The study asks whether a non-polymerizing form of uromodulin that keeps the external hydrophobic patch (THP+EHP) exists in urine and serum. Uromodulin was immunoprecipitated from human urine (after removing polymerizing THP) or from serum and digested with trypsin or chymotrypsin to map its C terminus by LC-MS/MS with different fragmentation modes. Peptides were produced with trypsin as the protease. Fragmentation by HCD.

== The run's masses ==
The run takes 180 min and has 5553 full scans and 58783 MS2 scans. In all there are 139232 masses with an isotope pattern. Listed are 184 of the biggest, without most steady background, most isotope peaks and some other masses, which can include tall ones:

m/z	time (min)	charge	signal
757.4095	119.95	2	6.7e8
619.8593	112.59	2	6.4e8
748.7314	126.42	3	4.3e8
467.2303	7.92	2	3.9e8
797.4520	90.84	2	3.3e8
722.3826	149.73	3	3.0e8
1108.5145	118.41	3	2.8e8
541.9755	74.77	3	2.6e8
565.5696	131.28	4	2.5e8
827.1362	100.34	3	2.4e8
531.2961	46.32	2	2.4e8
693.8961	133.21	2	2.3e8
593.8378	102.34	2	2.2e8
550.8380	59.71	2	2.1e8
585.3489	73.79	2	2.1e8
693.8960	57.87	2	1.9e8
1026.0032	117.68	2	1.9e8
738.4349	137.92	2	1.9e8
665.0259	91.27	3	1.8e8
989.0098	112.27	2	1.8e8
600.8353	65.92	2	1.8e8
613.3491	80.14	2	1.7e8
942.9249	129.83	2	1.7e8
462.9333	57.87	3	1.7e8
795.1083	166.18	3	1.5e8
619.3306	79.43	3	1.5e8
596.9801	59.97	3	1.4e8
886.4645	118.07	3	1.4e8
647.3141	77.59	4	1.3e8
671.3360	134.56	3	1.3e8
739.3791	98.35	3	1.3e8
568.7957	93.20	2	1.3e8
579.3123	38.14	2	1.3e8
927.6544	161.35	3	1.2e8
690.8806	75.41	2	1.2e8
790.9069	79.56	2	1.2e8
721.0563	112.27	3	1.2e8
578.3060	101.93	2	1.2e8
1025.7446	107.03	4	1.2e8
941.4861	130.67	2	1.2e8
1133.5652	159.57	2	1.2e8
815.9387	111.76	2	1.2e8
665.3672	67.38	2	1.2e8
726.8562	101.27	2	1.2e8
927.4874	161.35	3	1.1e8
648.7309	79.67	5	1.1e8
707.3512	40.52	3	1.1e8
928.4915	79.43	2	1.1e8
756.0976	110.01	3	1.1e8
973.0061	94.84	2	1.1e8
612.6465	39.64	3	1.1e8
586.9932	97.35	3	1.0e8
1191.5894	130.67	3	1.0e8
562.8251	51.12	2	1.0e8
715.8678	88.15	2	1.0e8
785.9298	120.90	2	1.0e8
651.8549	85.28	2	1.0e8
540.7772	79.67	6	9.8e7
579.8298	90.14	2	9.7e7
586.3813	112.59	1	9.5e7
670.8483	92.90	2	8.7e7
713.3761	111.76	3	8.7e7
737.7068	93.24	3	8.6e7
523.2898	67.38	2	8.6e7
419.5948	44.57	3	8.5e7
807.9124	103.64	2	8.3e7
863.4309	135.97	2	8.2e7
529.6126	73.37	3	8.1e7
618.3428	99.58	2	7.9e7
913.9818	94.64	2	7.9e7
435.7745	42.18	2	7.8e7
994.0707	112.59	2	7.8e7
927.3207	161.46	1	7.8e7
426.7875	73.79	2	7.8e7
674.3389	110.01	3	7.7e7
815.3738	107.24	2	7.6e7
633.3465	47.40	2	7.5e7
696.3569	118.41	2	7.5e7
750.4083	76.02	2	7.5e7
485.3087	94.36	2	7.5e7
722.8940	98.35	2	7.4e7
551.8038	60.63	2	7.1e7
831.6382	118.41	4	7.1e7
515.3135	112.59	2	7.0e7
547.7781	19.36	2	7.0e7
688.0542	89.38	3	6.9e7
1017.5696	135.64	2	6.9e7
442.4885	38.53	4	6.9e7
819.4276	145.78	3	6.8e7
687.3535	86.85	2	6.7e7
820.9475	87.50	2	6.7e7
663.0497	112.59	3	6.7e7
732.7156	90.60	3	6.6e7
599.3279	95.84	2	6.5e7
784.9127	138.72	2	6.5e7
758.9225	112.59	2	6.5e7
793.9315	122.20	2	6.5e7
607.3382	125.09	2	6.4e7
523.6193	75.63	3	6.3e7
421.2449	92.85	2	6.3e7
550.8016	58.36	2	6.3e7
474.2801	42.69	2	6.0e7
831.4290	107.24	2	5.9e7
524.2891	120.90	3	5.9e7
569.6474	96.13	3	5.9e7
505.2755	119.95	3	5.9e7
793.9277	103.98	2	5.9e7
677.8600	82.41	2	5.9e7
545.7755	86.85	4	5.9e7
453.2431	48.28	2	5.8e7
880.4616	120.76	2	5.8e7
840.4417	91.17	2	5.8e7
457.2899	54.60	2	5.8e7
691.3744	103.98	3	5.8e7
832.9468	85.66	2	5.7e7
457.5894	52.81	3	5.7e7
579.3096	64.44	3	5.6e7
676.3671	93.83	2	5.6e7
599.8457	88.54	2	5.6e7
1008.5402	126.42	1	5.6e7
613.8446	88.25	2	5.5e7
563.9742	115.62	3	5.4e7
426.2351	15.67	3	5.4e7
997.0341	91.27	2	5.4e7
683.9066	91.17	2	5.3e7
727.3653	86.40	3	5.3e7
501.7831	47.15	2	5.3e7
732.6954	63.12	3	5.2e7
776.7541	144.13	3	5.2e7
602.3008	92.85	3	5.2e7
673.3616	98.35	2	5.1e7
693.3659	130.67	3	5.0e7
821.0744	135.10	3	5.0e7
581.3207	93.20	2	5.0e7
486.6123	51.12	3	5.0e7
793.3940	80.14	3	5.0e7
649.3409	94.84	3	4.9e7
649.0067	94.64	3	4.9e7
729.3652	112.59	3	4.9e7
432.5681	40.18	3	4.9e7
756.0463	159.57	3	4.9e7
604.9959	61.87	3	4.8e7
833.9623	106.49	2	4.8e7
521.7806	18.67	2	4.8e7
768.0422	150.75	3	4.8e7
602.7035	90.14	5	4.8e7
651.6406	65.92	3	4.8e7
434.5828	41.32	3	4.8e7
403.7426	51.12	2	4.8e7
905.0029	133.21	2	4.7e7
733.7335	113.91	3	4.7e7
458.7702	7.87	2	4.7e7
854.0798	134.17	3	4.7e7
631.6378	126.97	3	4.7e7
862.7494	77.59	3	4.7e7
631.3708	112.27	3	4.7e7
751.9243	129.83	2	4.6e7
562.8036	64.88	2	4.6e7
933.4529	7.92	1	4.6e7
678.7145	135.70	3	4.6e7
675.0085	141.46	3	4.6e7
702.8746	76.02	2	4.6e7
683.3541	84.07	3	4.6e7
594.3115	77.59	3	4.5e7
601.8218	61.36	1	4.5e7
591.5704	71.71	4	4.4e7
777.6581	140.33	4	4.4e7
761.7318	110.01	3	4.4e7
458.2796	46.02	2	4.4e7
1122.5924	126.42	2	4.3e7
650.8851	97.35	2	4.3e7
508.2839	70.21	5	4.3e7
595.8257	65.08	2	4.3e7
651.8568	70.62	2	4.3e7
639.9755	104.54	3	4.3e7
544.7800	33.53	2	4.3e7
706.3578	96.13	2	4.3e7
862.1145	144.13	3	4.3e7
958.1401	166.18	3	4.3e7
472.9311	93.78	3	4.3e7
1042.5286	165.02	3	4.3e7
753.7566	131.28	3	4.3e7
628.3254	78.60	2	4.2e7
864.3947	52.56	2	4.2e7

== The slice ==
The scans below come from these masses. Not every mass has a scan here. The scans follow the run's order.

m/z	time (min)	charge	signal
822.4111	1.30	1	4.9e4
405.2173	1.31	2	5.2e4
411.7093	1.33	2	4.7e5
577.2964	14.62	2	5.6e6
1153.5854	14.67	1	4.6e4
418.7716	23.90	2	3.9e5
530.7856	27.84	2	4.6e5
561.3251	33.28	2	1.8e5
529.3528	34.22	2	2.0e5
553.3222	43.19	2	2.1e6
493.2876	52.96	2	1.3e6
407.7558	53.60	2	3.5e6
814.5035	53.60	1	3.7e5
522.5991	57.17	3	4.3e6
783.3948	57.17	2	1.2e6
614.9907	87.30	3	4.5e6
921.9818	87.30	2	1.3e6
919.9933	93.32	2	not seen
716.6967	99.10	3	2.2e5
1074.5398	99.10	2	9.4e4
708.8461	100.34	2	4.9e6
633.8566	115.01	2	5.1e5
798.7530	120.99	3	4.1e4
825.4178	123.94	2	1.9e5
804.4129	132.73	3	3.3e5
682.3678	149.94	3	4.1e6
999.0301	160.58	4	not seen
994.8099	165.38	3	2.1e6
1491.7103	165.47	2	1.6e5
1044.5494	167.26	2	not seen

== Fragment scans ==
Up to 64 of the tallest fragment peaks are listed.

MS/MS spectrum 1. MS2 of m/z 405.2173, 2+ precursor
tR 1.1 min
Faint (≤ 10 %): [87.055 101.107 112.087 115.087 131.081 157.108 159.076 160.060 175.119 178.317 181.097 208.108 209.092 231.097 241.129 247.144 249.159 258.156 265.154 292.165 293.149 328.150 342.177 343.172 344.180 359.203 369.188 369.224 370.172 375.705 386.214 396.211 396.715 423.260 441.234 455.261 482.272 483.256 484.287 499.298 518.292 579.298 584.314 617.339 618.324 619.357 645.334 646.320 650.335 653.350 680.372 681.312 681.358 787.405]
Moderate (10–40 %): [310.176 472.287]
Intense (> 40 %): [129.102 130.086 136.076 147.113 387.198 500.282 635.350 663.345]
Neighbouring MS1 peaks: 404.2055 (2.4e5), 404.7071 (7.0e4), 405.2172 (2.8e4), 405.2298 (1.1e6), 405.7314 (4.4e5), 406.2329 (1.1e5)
Explained peaks: 175.119 (y1 +R), 369.224 (y3 +PP), 584.314 (y5 +SQ), 681.358 (y6 +P), 157.108 (y1-H2O), 663.345 (y6-H2O), 208.108 (b2-H2O), 209.092 (b2-NH3), 396.211 (p-H2O^2), 112.087 (R-NH3 immonium)
Rank 1: QPSQPPR
Assignment confidence: 0.65

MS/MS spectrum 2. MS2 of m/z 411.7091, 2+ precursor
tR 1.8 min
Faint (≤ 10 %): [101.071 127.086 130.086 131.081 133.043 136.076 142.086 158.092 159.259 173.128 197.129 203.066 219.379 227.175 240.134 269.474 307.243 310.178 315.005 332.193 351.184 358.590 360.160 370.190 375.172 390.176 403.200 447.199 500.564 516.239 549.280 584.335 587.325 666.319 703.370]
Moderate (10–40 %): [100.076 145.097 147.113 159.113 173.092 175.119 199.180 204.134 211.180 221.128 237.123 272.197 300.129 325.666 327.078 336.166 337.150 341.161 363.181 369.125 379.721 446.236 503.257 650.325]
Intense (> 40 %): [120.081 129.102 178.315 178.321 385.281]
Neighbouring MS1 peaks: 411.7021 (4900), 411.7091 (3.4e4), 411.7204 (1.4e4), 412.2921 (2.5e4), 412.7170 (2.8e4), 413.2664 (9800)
Explained peaks: 204.134 (y2 +KG), 332.193 (y3 +Q), 446.236 (y4 +N), 503.257 (y5 +G), 650.325 (y6 +F), 325.666 (y6^2), 173.092 (b2 +AT), 145.097 (a2), 403.200 (p-NH3^2), 300.129 (GNQ internal), 447.199 (FGNQ internal), 101.071 (Q immonium), 120.081 (F immonium)
Rank 1: ATFGNQKG
Assignment confidence: 0.85

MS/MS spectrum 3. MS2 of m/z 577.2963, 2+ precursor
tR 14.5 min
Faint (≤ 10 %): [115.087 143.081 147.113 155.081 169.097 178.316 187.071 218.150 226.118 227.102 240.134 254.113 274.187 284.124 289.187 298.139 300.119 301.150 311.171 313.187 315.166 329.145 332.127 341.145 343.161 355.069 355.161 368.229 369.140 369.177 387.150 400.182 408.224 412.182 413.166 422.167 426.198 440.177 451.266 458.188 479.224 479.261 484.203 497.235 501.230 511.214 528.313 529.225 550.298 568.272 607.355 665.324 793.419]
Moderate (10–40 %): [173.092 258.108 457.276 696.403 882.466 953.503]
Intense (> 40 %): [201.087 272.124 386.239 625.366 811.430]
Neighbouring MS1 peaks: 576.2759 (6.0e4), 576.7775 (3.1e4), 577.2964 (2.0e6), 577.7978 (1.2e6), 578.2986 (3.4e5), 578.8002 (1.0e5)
Explained peaks: 147.113 (y1 +K), 218.150 (y2 +A), 289.187 (y3 +A), 386.239 (y4 +P), 457.276 (y5 +A), 528.313 (y6 +A), 625.366 (y7 +P), 313.187 (y7^2), 696.403 (y8 +A), 811.430 (y9 +D), 882.466 (y10 +A), 953.503 (y11 +A), 201.087 (b2 +AE), 272.124 (b3 +A), 343.161 (b4 +A), 458.188 (b5 +D), 529.225 (b6 +A), 368.229 (y4-H2O), 793.419 (y9-H2O), 254.113 (b3-H2O), 440.177 (b5-H2O), 511.214 (b6-H2O), 173.092 (a2), 315.166 (a4), 501.230 (a6), 115.087 (AA-CO internal), 143.081 (AA internal), 169.097 (AP internal), 187.071 (AD internal), 240.134 (APA internal), 258.108 (AAD internal), 284.124 (DAP internal), 311.171 (APAA internal), 329.145 (AADA internal), 355.161 (ADAP internal), 387.150 (EAAD internal), 408.224 (PAAPA internal), 479.261 (PAAPAA internal)
Rank 1: AEAADAPAAPAAK
Assignment confidence: 0.99

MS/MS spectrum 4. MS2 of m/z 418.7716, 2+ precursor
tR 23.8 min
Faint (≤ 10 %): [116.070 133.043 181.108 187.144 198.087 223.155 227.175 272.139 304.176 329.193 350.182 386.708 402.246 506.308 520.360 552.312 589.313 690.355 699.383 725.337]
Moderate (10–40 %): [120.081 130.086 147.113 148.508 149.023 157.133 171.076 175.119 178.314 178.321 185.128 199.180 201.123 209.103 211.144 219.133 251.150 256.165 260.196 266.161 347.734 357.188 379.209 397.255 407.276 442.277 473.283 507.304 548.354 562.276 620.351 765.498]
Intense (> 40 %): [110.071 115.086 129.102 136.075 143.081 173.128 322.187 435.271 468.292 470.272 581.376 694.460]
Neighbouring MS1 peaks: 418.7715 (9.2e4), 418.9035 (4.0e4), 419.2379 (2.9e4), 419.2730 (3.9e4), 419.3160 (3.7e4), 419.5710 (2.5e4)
Explained peaks: 147.113 (y1 +K), 397.255 (y3 +LH), 468.292 (y4 +A), 581.376 (y5 +L), 694.460 (y6 +L), 347.734 (y6^2), 765.498 (y7 +A), 143.081 (b2 +AA), 256.165 (b3 +L), 129.102 (y1-H2O), 130.086 (y1-NH3), 266.161 (y2-H2O), 115.086 (a2), 322.187 (ALH internal), 435.271 (LALH internal), 110.071 (H immonium)
Rank 1: AALLALHK
Assignment confidence: 0.95

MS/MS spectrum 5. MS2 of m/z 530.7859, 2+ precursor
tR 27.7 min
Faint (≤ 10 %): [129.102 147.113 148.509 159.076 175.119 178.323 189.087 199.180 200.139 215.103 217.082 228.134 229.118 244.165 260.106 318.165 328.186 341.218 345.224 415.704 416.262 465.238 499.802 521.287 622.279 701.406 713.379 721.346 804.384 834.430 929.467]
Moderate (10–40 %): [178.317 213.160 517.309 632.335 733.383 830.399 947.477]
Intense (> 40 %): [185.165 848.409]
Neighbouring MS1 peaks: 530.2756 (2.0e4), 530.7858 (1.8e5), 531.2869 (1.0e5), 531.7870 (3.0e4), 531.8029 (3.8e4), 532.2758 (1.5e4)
Explained peaks: 175.119 (y1 +R), 345.224 (y3 +AV), 416.262 (y4 +A), 517.309 (y5 +T), 632.335 (y6 +D), 733.383 (y7 +T), 848.409 (y8 +D), 947.477 (y9 +V), 213.160 (b2 +LV), 328.186 (b3 +D), 830.399 (y8-H2O), 415.704 (y8-H2O^2), 929.467 (y9-H2O), 465.238 (y9-H2O^2), 185.165 (a2), 189.087 (DT-CO internal), 215.103 (VD internal), 217.082 (DT internal)
Rank 1: LVDTDTAAVR
Assignment confidence: 0.99

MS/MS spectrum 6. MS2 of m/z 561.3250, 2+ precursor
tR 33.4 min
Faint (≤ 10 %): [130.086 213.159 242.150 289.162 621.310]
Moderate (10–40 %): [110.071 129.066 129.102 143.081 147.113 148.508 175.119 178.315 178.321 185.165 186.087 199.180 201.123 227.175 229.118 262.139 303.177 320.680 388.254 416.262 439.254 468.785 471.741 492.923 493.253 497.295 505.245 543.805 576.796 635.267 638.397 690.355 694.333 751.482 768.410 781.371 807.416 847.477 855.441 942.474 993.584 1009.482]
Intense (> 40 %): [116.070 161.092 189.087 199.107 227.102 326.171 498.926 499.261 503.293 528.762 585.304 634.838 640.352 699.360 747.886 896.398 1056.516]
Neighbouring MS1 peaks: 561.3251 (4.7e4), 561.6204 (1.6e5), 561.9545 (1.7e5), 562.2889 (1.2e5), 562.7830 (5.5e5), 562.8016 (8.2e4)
Explained peaks: 147.113 (y1 +K), 388.254 (y3 +LQ), 638.397 (y5 +HL), 751.482 (y6 +L), 468.785 (y9^2 +GGA), 993.584 (y10 +G), 497.295 (y10^2), 129.066 (b2 +GA), 186.087 (b3 +G), 621.310 (b8), 847.477 (b10 +LL), 129.102 (y1-H2O), 130.086 (y1-NH3), 110.071 (H immonium)
Rank 1: GAGGGALHLLQK
Assignment confidence: 0.90

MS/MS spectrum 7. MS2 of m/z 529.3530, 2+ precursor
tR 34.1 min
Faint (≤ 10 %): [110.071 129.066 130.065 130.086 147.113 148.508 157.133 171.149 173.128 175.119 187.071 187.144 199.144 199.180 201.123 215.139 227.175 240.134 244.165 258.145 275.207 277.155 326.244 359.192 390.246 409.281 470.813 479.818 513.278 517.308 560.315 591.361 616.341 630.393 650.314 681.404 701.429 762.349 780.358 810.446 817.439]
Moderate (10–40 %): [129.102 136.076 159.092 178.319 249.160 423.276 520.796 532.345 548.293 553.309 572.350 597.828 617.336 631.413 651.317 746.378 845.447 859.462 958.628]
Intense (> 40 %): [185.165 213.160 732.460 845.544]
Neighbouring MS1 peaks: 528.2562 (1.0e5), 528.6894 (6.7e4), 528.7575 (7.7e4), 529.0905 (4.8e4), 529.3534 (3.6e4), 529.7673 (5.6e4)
Explained peaks: 147.113 (y1 +K), 275.207 (y2 +K), 532.345 (y5 +SAV), 631.413 (y6 +V), 732.460 (y7 +T), 845.544 (y8 +I), 423.276 (y8^2), 958.628 (y9 +L), 479.818 (y9^2), 213.160 (b2 +VL), 326.244 (b3 +I), 129.102 (y1-H2O), 130.086 (y1-NH3), 470.813 (y9-H2O^2), 409.281 (b4-H2O), 185.165 (a2), 173.128 (TV-CO internal), 187.144 (IT-CO internal), 199.180 (LI-CO internal), 201.123 (TV internal), 215.139 (IT internal), 227.175 (LI internal), 240.134 (VSA-H2O internal), 258.145 (VSA internal), 359.192 (TVSA internal)
Rank 1: VLITVSAVKK
Assignment confidence: 0.99

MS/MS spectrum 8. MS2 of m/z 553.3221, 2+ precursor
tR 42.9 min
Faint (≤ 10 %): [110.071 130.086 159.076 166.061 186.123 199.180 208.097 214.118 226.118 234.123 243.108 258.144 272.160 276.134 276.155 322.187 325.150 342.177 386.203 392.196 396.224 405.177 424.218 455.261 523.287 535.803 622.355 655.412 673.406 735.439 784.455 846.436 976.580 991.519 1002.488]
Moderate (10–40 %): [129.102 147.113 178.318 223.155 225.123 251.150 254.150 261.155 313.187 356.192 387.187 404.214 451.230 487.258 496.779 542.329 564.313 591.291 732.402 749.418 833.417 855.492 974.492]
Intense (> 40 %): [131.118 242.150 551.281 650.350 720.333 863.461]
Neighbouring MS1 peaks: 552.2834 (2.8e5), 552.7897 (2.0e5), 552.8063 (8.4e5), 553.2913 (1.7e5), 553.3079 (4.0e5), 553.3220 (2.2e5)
Explained peaks: 147.113 (y1 +K), 261.155 (y2 +N), 542.329 (y5 +PAL), 655.412 (y6 +I), 784.455 (y7 +E), 855.492 (y8 +A), 496.779 (y9^2 +H), 251.150 (b2 +LH), 322.187 (b3 +A), 451.230 (b4 +E), 564.313 (b5 +I), 732.402 (b7 +PA), 129.102 (y1-H2O), 130.086 (y1-NH3), 223.155 (a2), 396.224 (PALN internal), 110.071 (H immonium)
Rank 1: LHAEIPALNK
Assignment confidence: 0.99
Probable co-eluting peptide: LQNVVFQEK/2 at m/z 552.81, with 242.150 (b2), 276.155 (y2), 356.192 (b3), 404.214 (y3), 455.261 (b4), 551.281 (y4), 650.350 (y5), 749.418 (y6), 863.461 (y7), 991.519 (y8)

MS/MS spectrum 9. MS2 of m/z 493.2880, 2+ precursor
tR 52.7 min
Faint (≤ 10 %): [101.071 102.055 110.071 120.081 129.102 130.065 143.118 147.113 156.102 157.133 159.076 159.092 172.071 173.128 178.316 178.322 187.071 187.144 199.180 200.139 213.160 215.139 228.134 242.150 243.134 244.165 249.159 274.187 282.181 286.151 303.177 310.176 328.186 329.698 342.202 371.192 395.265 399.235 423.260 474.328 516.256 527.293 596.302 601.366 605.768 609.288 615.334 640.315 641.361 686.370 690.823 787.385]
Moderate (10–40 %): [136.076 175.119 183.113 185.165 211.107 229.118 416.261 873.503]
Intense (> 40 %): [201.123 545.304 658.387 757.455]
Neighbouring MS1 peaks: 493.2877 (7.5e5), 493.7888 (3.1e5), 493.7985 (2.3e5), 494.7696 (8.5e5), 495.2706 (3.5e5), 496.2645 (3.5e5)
Explained peaks: 175.119 (y1 +R), 303.177 (y2 +Q), 416.261 (y3 +L), 545.304 (y4 +E), 658.387 (y5 +I), 329.698 (y5^2), 757.455 (y6 +V), 229.118 (b2 +EV), 328.186 (b3 +V), 286.151 (y2-NH3), 399.235 (y3-NH3), 527.293 (y4-H2O), 641.361 (y5-NH3), 211.107 (b2-H2O), 310.176 (b3-H2O), 423.260 (b4-H2O), 102.055 (a1), 201.123 (a2), 185.165 (VI-CO internal), 213.160 (VI internal), 215.139 (IE-CO internal), 242.150 (LQ internal), 243.134 (IE internal), 342.202 (VIE internal), 371.192 (ELQ internal), 101.071 (Q immonium)
Rank 1: EVVIELQR
Assignment confidence: 0.99

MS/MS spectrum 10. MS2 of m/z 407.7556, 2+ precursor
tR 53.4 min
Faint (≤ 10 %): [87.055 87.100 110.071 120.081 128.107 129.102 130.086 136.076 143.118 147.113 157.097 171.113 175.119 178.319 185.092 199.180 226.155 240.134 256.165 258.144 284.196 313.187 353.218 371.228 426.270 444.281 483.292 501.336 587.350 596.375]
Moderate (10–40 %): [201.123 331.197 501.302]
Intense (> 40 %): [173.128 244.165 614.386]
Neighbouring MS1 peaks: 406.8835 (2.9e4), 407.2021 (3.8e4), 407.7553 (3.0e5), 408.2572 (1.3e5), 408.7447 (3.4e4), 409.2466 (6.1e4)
Explained peaks: 147.113 (y1 +K), 244.165 (y2 +P), 331.197 (y3 +S), 444.281 (y4 +L), 501.302 (y5 +G), 614.386 (y6 +L), 201.123 (b2 +SL), 371.228 (b4 +LG), 129.102 (y1-H2O), 130.086 (y1-NH3), 226.155 (y2-H2O), 313.187 (y3-H2O), 426.270 (y4-H2O), 483.292 (y5-H2O), 596.375 (y6-H2O), 353.218 (b4-H2O), 173.128 (a2), 143.118 (LG-CO internal), 157.097 (SP-CO internal), 171.113 (LG internal), 185.092 (SP internal), 240.134 (GLS-H2O internal), 258.144 (GLS internal), 284.196 (LLG internal)
Rank 1: SLLGLSPK
Assignment confidence: 0.99

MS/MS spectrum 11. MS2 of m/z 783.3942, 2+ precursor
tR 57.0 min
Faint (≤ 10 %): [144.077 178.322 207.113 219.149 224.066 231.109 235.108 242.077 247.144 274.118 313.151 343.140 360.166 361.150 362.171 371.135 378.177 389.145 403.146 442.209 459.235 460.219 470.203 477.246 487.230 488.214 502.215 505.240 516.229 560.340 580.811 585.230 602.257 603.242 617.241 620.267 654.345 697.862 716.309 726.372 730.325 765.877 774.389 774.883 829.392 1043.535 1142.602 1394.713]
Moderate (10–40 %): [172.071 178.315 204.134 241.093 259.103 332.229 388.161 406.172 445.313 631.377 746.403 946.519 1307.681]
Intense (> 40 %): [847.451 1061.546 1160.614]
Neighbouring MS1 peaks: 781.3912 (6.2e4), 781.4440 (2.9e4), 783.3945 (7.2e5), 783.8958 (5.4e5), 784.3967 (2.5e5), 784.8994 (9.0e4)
Explained peaks: 204.134 (y2 +GK), 332.229 (y3 +K), 445.313 (y4 +L), 560.340 (y5 +D), 631.377 (y6 +A), 746.403 (y7 +D), 847.451 (y8 +T), 946.519 (y9 +V), 1061.546 (y10 +D), 1160.614 (y11 +V), 580.811 (y11^2), 1307.681 (y12 +F), 654.345 (y12^2), 1394.713 (y13 +S), 697.862 (y13^2), 726.372 (y14^2 +G), 172.071 (b2 +NG), 259.103 (b3 +S), 406.172 (b4 +F), 505.240 (b5 +V), 620.267 (b6 +D), 1043.535 (y10-H2O), 1142.602 (y11-H2O), 241.093 (b3-H2O), 242.077 (b3-NH3), 388.161 (b4-H2O), 389.145 (b4-NH3), 487.230 (b5-H2O), 488.214 (b5-NH3), 602.257 (b6-H2O), 603.242 (b6-NH3), 144.077 (a2), 231.109 (a3), 378.177 (a4), 477.246 (a5), 774.389 (p-H2O^2), 774.883 (p-NH3^2), 207.113 (SF-CO internal), 219.149 (FV-CO internal), 235.108 (SF internal), 247.144 (FV internal), 362.171 (FVD internal), 403.146 (TDAD internal)
Rank 1: NGSFVDVTDADLKGK
Assignment confidence: 0.99

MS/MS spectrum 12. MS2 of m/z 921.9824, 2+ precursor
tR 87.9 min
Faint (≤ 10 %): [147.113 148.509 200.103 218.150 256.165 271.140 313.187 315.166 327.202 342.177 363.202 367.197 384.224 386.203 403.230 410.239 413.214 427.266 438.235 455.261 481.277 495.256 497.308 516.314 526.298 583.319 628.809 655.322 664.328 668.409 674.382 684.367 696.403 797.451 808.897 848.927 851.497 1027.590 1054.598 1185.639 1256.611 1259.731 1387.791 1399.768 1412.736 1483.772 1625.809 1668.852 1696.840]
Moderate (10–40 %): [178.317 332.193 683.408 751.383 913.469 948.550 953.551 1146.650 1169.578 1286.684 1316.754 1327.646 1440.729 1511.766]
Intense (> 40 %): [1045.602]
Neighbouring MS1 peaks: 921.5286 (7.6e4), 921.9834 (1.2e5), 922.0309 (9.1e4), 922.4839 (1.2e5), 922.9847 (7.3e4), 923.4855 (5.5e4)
Explained peaks: 147.113 (y1 +K), 218.150 (y2 +A), 332.193 (y3 +N), 403.230 (y4 +A), 516.314 (y5 +L), 674.382 (y7 +SA), 751.383 (y14^2), 808.897 (y15^2 +D), 1169.578 (b10), 1256.611 (b11 +S), 628.809 (b11^2), 1327.646 (b12 +A), 664.328 (b12^2), 1440.729 (b13 +L), 1511.766 (b14 +A), 1625.809 (b15 +N), 1696.840 (b16 +A), 848.927 (b16^2), 315.166 (y3-NH3), 386.203 (y4-NH3), 655.322 (b12-H2O^2), 1412.736 (a13), 1483.772 (a14), 1668.852 (a16), 913.469 (p-NH3^2), 256.165 (ALA internal)
Rank 1: ILDQEIRDADSALANAK
Assignment confidence: 0.99
Probable co-eluting peptide: AQAALAGITPPPAPPVAATK/2 at m/z 921.53, with 200.103 (b2), 271.140 (b3), 342.177 (b4), 455.261 (b5), 526.298 (b6), 583.319 (b7), 683.408 (y7), 696.403 (b8), 797.451 (b9), 851.497 (y9), 948.550 (y10), 1045.602 (y11), 1146.650 (y12), 1259.731 (y13), 1316.754 (y14), 1387.791 (y15)

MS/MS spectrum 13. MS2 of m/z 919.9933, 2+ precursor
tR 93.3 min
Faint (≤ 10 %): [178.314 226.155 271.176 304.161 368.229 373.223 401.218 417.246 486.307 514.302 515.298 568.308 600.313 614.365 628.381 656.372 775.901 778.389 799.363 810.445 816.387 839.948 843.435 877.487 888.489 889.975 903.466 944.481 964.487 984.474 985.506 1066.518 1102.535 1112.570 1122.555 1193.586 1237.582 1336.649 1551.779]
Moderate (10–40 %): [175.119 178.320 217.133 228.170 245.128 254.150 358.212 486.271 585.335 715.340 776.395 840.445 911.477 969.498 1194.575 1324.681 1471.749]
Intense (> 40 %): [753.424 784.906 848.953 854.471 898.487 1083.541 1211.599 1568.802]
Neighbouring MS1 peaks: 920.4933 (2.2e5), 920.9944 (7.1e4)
Explained peaks: 175.119 (y1 +R), 304.161 (y2 +E), 417.246 (y3 +I), 585.335 (y5 +PA), 656.372 (y6 +A), 753.424 (y7 +P), 854.471 (y8 +T), 969.498 (y9 +D), 1083.541 (y10 +N), 1211.599 (y11 +Q), 1324.681 (y12 +L), 1471.749 (y13 +F), 1568.802 (y14 +P), 784.906 (y14^2), 848.953 (y15^2 +K), 271.176 (b2 +(+43.01)-VK), 368.229 (b3 +P), 515.298 (b4 +F), 628.381 (b5 +L), 985.506 (b8 +QND), 568.308 (y5-NH3), 1066.518 (y10-NH3), 1193.586 (y11-H2O), 1194.575 (y11-NH3), 1551.779 (y14-NH3), 775.901 (y14-H2O^2), 776.395 (y14-NH3^2), 839.948 (y15-H2O^2), 840.445 (y15-NH3^2), 254.150 (b2-NH3), 911.477 (p-NH3^2), 217.133 (PF-CO internal), 226.155 (KP internal), 245.128 (PF internal), 358.212 (PFL internal), 373.223 (KPF internal), 486.271 (PFLQ internal), 486.307 (KPFL internal), 600.313 (PFLQN internal), 715.340 (PFLQND internal)
Rank 1: (+43.01)-VKPFLQNDTPAPAIER
Assignment confidence: 0.85

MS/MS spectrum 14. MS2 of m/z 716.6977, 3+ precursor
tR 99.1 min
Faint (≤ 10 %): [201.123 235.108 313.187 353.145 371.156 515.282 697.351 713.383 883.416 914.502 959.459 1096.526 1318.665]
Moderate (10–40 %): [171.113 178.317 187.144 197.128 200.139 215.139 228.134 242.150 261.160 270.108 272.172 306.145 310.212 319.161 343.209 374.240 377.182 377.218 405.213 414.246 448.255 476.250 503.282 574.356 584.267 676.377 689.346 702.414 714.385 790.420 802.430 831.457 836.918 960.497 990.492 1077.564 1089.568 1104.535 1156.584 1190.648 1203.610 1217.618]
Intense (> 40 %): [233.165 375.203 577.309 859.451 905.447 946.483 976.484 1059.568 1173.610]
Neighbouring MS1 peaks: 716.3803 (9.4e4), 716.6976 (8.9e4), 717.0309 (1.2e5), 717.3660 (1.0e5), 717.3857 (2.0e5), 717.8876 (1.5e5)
Explained peaks: 272.172 (y2 +PR), 343.209 (y3 +A), 414.246 (y4 +A), 577.309 (y5 +Y), 676.377 (y6 +V), 790.420 (y7 +N), 905.447 (y8 +D), 976.484 (y9 +A), 1089.568 (y10 +L), 1203.610 (y11 +N), 836.918 (y16^2), 171.113 (b2 +VA), 242.150 (b3 +A), 405.213 (b4 +Y), 476.250 (b5 +A), 959.459 (y9-NH3), 377.218 (a4), 448.255 (a5), 270.108 (PGD internal), 306.145 (AAY internal), 371.156 (PGDT internal), 377.182 (NVY internal), 584.267 (PGDTVN internal)
Rank 1: VAAYAPGDTVNLADNVYAAPR
Assignment confidence: 0.99
Probable co-eluting peptide: ITLNMGLGEAIGDK/2 at m/z 716.38, with 215.139 (b2), 319.161 (y3), 503.282 (y5), 689.346 (y7), 802.430 (y8), 859.451 (y9), 990.492 (y10), 1104.535 (y11), 1217.618 (y12), 1318.665 (y13)

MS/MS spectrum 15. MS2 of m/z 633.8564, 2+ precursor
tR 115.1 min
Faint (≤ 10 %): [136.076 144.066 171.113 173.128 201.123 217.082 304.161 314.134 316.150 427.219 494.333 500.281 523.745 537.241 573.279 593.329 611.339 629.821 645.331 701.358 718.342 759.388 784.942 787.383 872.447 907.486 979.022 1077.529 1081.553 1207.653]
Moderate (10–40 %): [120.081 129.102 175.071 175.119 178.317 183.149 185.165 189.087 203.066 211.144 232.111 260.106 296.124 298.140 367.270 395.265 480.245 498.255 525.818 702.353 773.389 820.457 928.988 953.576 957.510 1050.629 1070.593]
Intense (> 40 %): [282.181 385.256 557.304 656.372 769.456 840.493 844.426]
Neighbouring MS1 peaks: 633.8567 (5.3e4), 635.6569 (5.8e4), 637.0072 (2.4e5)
Explained peaks: 175.119 (y1 +R), 385.256 (y3 +PL), 500.281 (y4 +D), 557.304 (y5 +G), 656.372 (y6 +V), 769.456 (y7 +L), 840.493 (y8 +A), 953.576 (y9 +L), 1050.629 (y10 +P), 525.818 (y10^2), 217.082 (b2 +DT), 314.134 (b3 +P), 427.219 (b4 +L), 498.255 (b5 +A), 611.339 (b6 +L), 296.124 (b3-H2O), 480.245 (b5-H2O), 593.329 (b6-H2O), 189.087 (a2), 183.149 (PL-CO internal), 211.144 (PL internal), 282.181 (PLA internal), 395.265 (PLAL internal), 494.333 (PLALV internal)
Rank 1: DTPLALVGDPLR
Assignment confidence: 0.99
Probable co-eluting peptide: DSLVC(+57.02)VLGNHDLHLLAAGNNIER/4 at m/z 633.33, with 203.066 (b2), 304.161 (y2), 316.150 (b3), 645.331 (y5), 702.353 (y6), 773.389 (y7), 844.426 (b8), 957.510 (y9), 1070.593 (y10), 1207.653 (y11)

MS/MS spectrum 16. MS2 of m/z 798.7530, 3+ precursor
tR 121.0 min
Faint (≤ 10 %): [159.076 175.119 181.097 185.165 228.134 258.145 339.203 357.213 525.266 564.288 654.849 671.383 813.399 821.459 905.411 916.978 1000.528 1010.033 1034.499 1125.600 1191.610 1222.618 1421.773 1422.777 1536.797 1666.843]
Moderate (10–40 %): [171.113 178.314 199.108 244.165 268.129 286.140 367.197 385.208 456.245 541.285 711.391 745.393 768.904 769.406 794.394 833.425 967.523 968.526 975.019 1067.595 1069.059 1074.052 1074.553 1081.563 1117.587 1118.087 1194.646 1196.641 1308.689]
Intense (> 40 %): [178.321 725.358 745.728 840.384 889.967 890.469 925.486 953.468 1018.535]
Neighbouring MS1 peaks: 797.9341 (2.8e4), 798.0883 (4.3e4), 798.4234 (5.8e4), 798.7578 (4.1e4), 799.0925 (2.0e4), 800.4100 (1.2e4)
Explained peaks: none made
Rank 1: unassigned

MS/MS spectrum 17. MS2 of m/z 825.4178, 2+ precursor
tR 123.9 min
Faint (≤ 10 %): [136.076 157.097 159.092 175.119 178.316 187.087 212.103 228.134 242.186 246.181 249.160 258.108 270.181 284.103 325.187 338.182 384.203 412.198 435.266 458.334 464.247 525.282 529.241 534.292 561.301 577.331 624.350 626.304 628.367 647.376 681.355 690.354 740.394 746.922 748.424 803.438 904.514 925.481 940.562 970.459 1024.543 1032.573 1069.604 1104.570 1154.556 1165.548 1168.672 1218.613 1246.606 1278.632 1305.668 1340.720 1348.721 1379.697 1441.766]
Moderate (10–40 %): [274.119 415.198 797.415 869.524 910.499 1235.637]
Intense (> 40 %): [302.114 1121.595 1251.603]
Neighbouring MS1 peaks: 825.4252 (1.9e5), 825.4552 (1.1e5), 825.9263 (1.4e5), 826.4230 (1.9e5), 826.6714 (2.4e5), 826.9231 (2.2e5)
Explained peaks: 175.119 (y1 +R), 464.247 (y4 +TTS), 577.331 (y5 +I), 740.394 (y6 +Y), 797.415 (y7 +G), 910.499 (y8 +L), 1024.543 (y9 +N), 1121.595 (y10 +P), 561.301 (y10^2), 1235.637 (y11 +N), 1348.721 (y12 +L), 302.114 (b2 +DW), 415.198 (b3 +L), 529.241 (b4 +N), 1104.570 (y10-NH3), 1218.613 (y11-NH3), 284.103 (b2-H2O), 274.119 (a2), 212.103 (NP internal), 228.134 (LN internal), 325.187 (LNP internal), 136.076 (Y immonium), 159.092 (W immonium)
Rank 1: DWLNPNLGYITTSR
Assignment confidence: 0.99
Probable co-eluting peptide: LYKELTGVQTGDVEAPAGWIVKV/3 at m/z 825.12, with 246.181 (y2), 458.334 (y4), 534.292 (b4), 647.376 (b5), 748.424 (b6), 869.524 (y8), 904.514 (b8), 940.562 (y9), 1032.573 (b9), 1069.604 (y10), 1168.672 (y11), 1305.668 (b12), 1340.720 (y13), 1441.766 (y14)

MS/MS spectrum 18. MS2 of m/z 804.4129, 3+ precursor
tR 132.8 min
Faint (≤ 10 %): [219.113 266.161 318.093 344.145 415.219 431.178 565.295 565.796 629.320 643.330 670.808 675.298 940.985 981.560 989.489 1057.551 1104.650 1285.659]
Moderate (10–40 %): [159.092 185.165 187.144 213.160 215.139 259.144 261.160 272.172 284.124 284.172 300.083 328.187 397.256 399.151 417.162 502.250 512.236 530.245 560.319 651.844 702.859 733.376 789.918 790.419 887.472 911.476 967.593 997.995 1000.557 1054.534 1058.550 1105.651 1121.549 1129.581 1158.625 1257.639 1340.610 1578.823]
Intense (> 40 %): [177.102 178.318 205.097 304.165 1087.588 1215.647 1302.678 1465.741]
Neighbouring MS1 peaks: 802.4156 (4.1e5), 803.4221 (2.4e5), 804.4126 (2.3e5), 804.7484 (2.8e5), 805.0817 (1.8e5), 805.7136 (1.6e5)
Explained peaks: 284.172 (y2 +HK), 397.256 (y3 +L), 560.319 (y4 +Y), 887.472 (y7 +NNV), 1000.557 (y8 +L), 1087.588 (y9 +S), 1158.625 (y10 +A), 1215.647 (y11 +G), 1302.678 (y12 +S), 651.844 (y12^2), 1465.741 (y13 +Y), 733.376 (y13^2), 1578.823 (y14 +L), 789.918 (y14^2), 997.995 (y18^2), 1054.534 (y19^2 +I), 205.097 (b2 +GF), 304.165 (b3 +V), 266.161 (y2-H2O), 1285.659 (y12-NH3), 643.330 (y12-NH3^2), 989.489 (y18-NH3^2), 177.102 (a2), 185.165 (VI-CO internal), 213.160 (VI internal), 300.083 (DDS-H2O internal), 318.093 (DDS internal), 328.187 (VID internal), 344.145 (IDD internal), 415.219 (DSVL internal), 417.162 (DDSV internal), 431.178 (IDDS internal), 790.419 (y14^2 iso1)
Rank 1: GFVIDDSVLYSGASLNNVYLHK
Assignment confidence: 0.99

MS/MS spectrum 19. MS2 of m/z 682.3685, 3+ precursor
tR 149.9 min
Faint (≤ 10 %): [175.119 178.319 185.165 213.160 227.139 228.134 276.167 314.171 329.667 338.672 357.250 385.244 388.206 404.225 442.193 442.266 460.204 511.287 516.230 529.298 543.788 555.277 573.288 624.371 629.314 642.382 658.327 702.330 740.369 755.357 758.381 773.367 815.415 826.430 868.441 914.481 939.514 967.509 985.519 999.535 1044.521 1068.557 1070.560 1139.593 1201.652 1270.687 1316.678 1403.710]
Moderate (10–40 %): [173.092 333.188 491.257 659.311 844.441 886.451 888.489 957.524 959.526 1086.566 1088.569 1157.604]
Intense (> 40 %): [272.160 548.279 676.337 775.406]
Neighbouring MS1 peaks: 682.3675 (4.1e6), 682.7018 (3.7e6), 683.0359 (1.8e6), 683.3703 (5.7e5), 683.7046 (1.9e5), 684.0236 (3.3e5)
Explained peaks: 175.119 (y1 +R), 276.167 (y2 +T), 333.188 (y3 +G), 404.225 (y4 +A), 491.257 (y5 +S), 548.279 (y6 +G), 676.337 (y7 +Q), 338.672 (y7^2), 775.406 (y8 +V), 388.206 (y8^2), 888.489 (y9 +I), 959.526 (y10 +A), 1088.569 (y11 +E), 1201.652 (y12 +I), 1316.678 (y13 +D), 1403.710 (y14 +S), 173.092 (b2 +TA), 272.160 (b3 +V), 385.244 (b4 +I), 442.266 (b5 +G), 529.298 (b6 +S), 642.382 (b7 +L), 844.441 (b9 +SD), 957.524 (b10 +I), 1086.566 (b11 +E), 1157.604 (b12 +A), 1270.687 (b13 +I), 658.327 (y7-H2O), 659.311 (y7-NH3), 329.667 (y7-H2O^2), 758.381 (y8-NH3), 1070.560 (y11-H2O), 511.287 (b6-H2O), 624.371 (b7-H2O), 826.430 (b9-H2O), 939.514 (b10-H2O), 1068.557 (b11-H2O), 1139.593 (b12-H2O), 357.250 (a4), 185.165 (VI-CO internal), 213.160 (VI internal), 228.134 (VQ internal), 314.171 (IEA internal)
Rank 1: TAVIGSLSDIEAIVQGSAGTR
Assignment confidence: 0.99

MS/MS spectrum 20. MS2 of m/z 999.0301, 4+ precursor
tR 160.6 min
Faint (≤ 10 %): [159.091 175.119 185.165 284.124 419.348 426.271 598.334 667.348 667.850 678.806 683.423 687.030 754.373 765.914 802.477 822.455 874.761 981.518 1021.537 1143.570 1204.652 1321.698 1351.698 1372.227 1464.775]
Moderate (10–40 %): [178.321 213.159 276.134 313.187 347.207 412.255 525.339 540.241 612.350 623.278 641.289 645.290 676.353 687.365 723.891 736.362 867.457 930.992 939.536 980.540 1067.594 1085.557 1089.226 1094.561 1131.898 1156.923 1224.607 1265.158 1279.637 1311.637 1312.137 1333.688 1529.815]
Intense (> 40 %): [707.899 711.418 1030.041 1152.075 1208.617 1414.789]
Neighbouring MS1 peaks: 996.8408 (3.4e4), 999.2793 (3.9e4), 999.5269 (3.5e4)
Explained peaks: 175.119 (y1 +R), 802.477 (y7), 939.536 (y8 +H), 1067.594 (y9 +Q), 1204.652 (y10 +H), 1414.789 (y12 +PL), 707.899 (y12^2), 1529.815 (y13 +D), 930.992 (y16^2 +SML), 981.518 (y17^2 +T), 1030.041 (y18^2 +P), 687.030 (y18^3), 1094.561 (y19^2 +E), 1152.075 (y20^2 +D), 1208.617 (y21^2 +L), 1265.158 (y22^2 +L), 1321.698 (y23^2 +L), 1372.227 (y24^2 +T), 1156.923 (y31^3), 213.159 (b2 +VL), 412.255 (b4 +AQ), 525.339 (b5 +L), 711.418 (b6 +W), 1351.698 (b13), 1464.775 (b14 +L), 683.423 (y6-H2O), 1085.557 (y19-H2O^2), 1143.570 (y20-NH3^2), 1333.688 (b13-H2O), 185.165 (a2), 284.124 (PGE internal), 313.187 (LAQ internal), 426.271 (LAQL internal), 540.241 (PGEAGQ internal), 645.290 (PTSMLD internal), 159.091 (W immonium), 687.365 (y18^3 iso1)
Rank 1: VLAQLWPGEAGQTLLLDEPTSMLDPLHQHTTLQAIR
Assignment confidence: 0.99

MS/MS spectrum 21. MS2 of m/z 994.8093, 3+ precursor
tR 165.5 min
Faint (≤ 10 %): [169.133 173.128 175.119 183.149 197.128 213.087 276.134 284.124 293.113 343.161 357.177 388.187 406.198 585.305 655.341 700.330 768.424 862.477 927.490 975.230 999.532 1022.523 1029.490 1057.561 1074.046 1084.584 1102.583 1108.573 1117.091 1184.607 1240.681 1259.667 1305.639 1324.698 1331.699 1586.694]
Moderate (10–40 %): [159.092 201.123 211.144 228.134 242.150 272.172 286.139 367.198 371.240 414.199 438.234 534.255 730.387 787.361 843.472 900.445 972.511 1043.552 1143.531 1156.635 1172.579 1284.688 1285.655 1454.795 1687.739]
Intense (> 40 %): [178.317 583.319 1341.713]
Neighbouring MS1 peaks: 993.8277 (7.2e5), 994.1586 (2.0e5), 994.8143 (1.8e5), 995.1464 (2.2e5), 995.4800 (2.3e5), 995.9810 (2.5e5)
Explained peaks: 367.198 (y3 +GYK), 438.234 (y4 +A), 585.305 (y5 +F), 700.330 (y6 +D), 787.361 (y7 +S), 900.445 (y8 +I), 1029.490 (y9 +E), 1143.531 (y10 +N), 1586.694 (y14), 1687.739 (y15 +T), 228.134 (b2 +VQ), 343.161 (b3 +D), 414.199 (b4 +A), 655.341 (b7 +VAA), 768.424 (b8 +L), 242.150 (AVA internal), 276.134 (FAG internal), 286.139 (DAV internal), 357.177 (NEI internal), 159.092 (W immonium)
Rank 1: VQDAVAALWNQVTDDNVNEISDFAGYK
Assignment confidence: 0.99

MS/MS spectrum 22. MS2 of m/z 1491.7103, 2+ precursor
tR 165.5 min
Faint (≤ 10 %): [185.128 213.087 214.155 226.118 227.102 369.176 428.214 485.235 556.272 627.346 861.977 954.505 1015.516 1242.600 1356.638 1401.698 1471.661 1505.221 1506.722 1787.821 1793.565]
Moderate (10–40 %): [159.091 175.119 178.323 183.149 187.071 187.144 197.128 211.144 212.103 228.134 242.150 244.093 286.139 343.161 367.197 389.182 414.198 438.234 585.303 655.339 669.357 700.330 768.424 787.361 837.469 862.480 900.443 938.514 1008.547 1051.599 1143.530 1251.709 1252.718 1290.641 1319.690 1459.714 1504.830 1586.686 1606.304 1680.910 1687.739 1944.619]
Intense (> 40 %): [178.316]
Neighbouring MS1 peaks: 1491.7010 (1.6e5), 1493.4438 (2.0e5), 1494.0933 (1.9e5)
The same neutral mass as scan 21, in a different charge state and at about the same time. Shared peaks include scan 21's y4, y5, y6, y7, y8, y10, y14 and y15.
Explained peaks: 367.197 (y3 +GYK), 438.234 (y4 +A), 585.303 (y5 +F), 700.330 (y6 +D), 787.361 (y7 +S), 900.443 (y8 +I), 1143.530 (y10 +NE), 1242.600 (y11 +V), 1356.638 (y12 +N), 1471.661 (y13 +D), 1586.686 (y14 +D), 1687.739 (y15 +T), 228.134 (b2 +VQ), 343.161 (b3 +D), 414.198 (b4 +A), 655.339 (b7 +VAA), 768.424 (b8 +L), 954.505 (b9 +W), 627.346 (a7), 242.150 (AVA internal), 286.139 (DAV internal), 159.091 (W immonium)
Rank 1: VQDAVAALWNQVTDDNVNEISDFAGYK
Assignment confidence: 0.98

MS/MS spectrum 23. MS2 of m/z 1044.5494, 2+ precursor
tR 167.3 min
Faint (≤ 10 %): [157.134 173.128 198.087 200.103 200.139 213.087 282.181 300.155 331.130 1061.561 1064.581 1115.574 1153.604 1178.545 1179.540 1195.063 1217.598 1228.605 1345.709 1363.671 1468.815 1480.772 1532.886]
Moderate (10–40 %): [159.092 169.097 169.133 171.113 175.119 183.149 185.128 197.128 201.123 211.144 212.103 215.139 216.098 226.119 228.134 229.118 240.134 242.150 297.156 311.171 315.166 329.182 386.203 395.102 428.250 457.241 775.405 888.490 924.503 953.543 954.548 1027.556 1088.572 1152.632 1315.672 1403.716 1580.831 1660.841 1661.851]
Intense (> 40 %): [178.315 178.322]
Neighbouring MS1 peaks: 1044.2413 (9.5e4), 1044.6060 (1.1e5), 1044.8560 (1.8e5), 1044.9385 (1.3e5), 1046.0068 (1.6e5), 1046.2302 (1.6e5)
Explained peaks: 175.119 (y1 +R), 775.405 (y8), 888.490 (y9 +I), 1088.572 (y11 +EA), 1403.716 (y14 +SDI), 1660.841 (y17 +GSL), 216.098 (b2 +(+43.01)-TA), 315.166 (b3 +V), 428.250 (b4 +I), 198.087 (b2-H2O), 297.156 (b3-H2O), 1661.851 (y17 iso1)
Rank 1: (+43.01)-TAVIGSLSDIEAIVQGSAGTR
Assignment confidence: 0.40

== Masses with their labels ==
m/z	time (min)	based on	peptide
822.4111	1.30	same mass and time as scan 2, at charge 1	ATFGNQKG
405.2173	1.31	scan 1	QPSQPPR (uncertain)
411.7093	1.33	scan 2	ATFGNQKG
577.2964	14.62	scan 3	AEAADAPAAPAAK
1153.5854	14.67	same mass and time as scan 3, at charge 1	AEAADAPAAPAAK
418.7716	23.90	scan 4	AALLALHK
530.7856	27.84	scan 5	LVDTDTAAVR
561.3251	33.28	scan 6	GAGGGALHLLQK
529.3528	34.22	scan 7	VLITVSAVKK
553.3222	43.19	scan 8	LHAEIPALNK
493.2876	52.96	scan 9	EVVIELQR
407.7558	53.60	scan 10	SLLGLSPK
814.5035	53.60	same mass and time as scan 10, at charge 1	SLLGLSPK
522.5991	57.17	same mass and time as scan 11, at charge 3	NGSFVDVTDADLKGK
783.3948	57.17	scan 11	NGSFVDVTDADLKGK
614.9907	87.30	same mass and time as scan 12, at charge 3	ILDQEIRDADSALANAK
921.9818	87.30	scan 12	ILDQEIRDADSALANAK
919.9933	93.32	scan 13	(+43.01)-VKPFLQNDTPAPAIER
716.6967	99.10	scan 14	VAAYAPGDTVNLADNVYAAPR
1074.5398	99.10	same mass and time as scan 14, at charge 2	VAAYAPGDTVNLADNVYAAPR
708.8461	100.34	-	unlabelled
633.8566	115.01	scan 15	DTPLALVGDPLR
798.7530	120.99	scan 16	unlabelled
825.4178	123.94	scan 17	DWLNPNLGYITTSR
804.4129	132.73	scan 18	GFVIDDSVLYSGASLNNVYLHK
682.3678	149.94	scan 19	TAVIGSLSDIEAIVQGSAGTR
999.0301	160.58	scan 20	VLAQLWPGEAGQTLLLDEPTSMLDPLHQHTTLQAIR
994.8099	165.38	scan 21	VQDAVAALWNQVTDDNVNEISDFAGYK
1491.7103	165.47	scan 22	VQDAVAALWNQVTDDNVNEISDFAGYK
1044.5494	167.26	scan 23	(+43.01)-TAVIGSLSDIEAIVQGSAGTR (only a guess)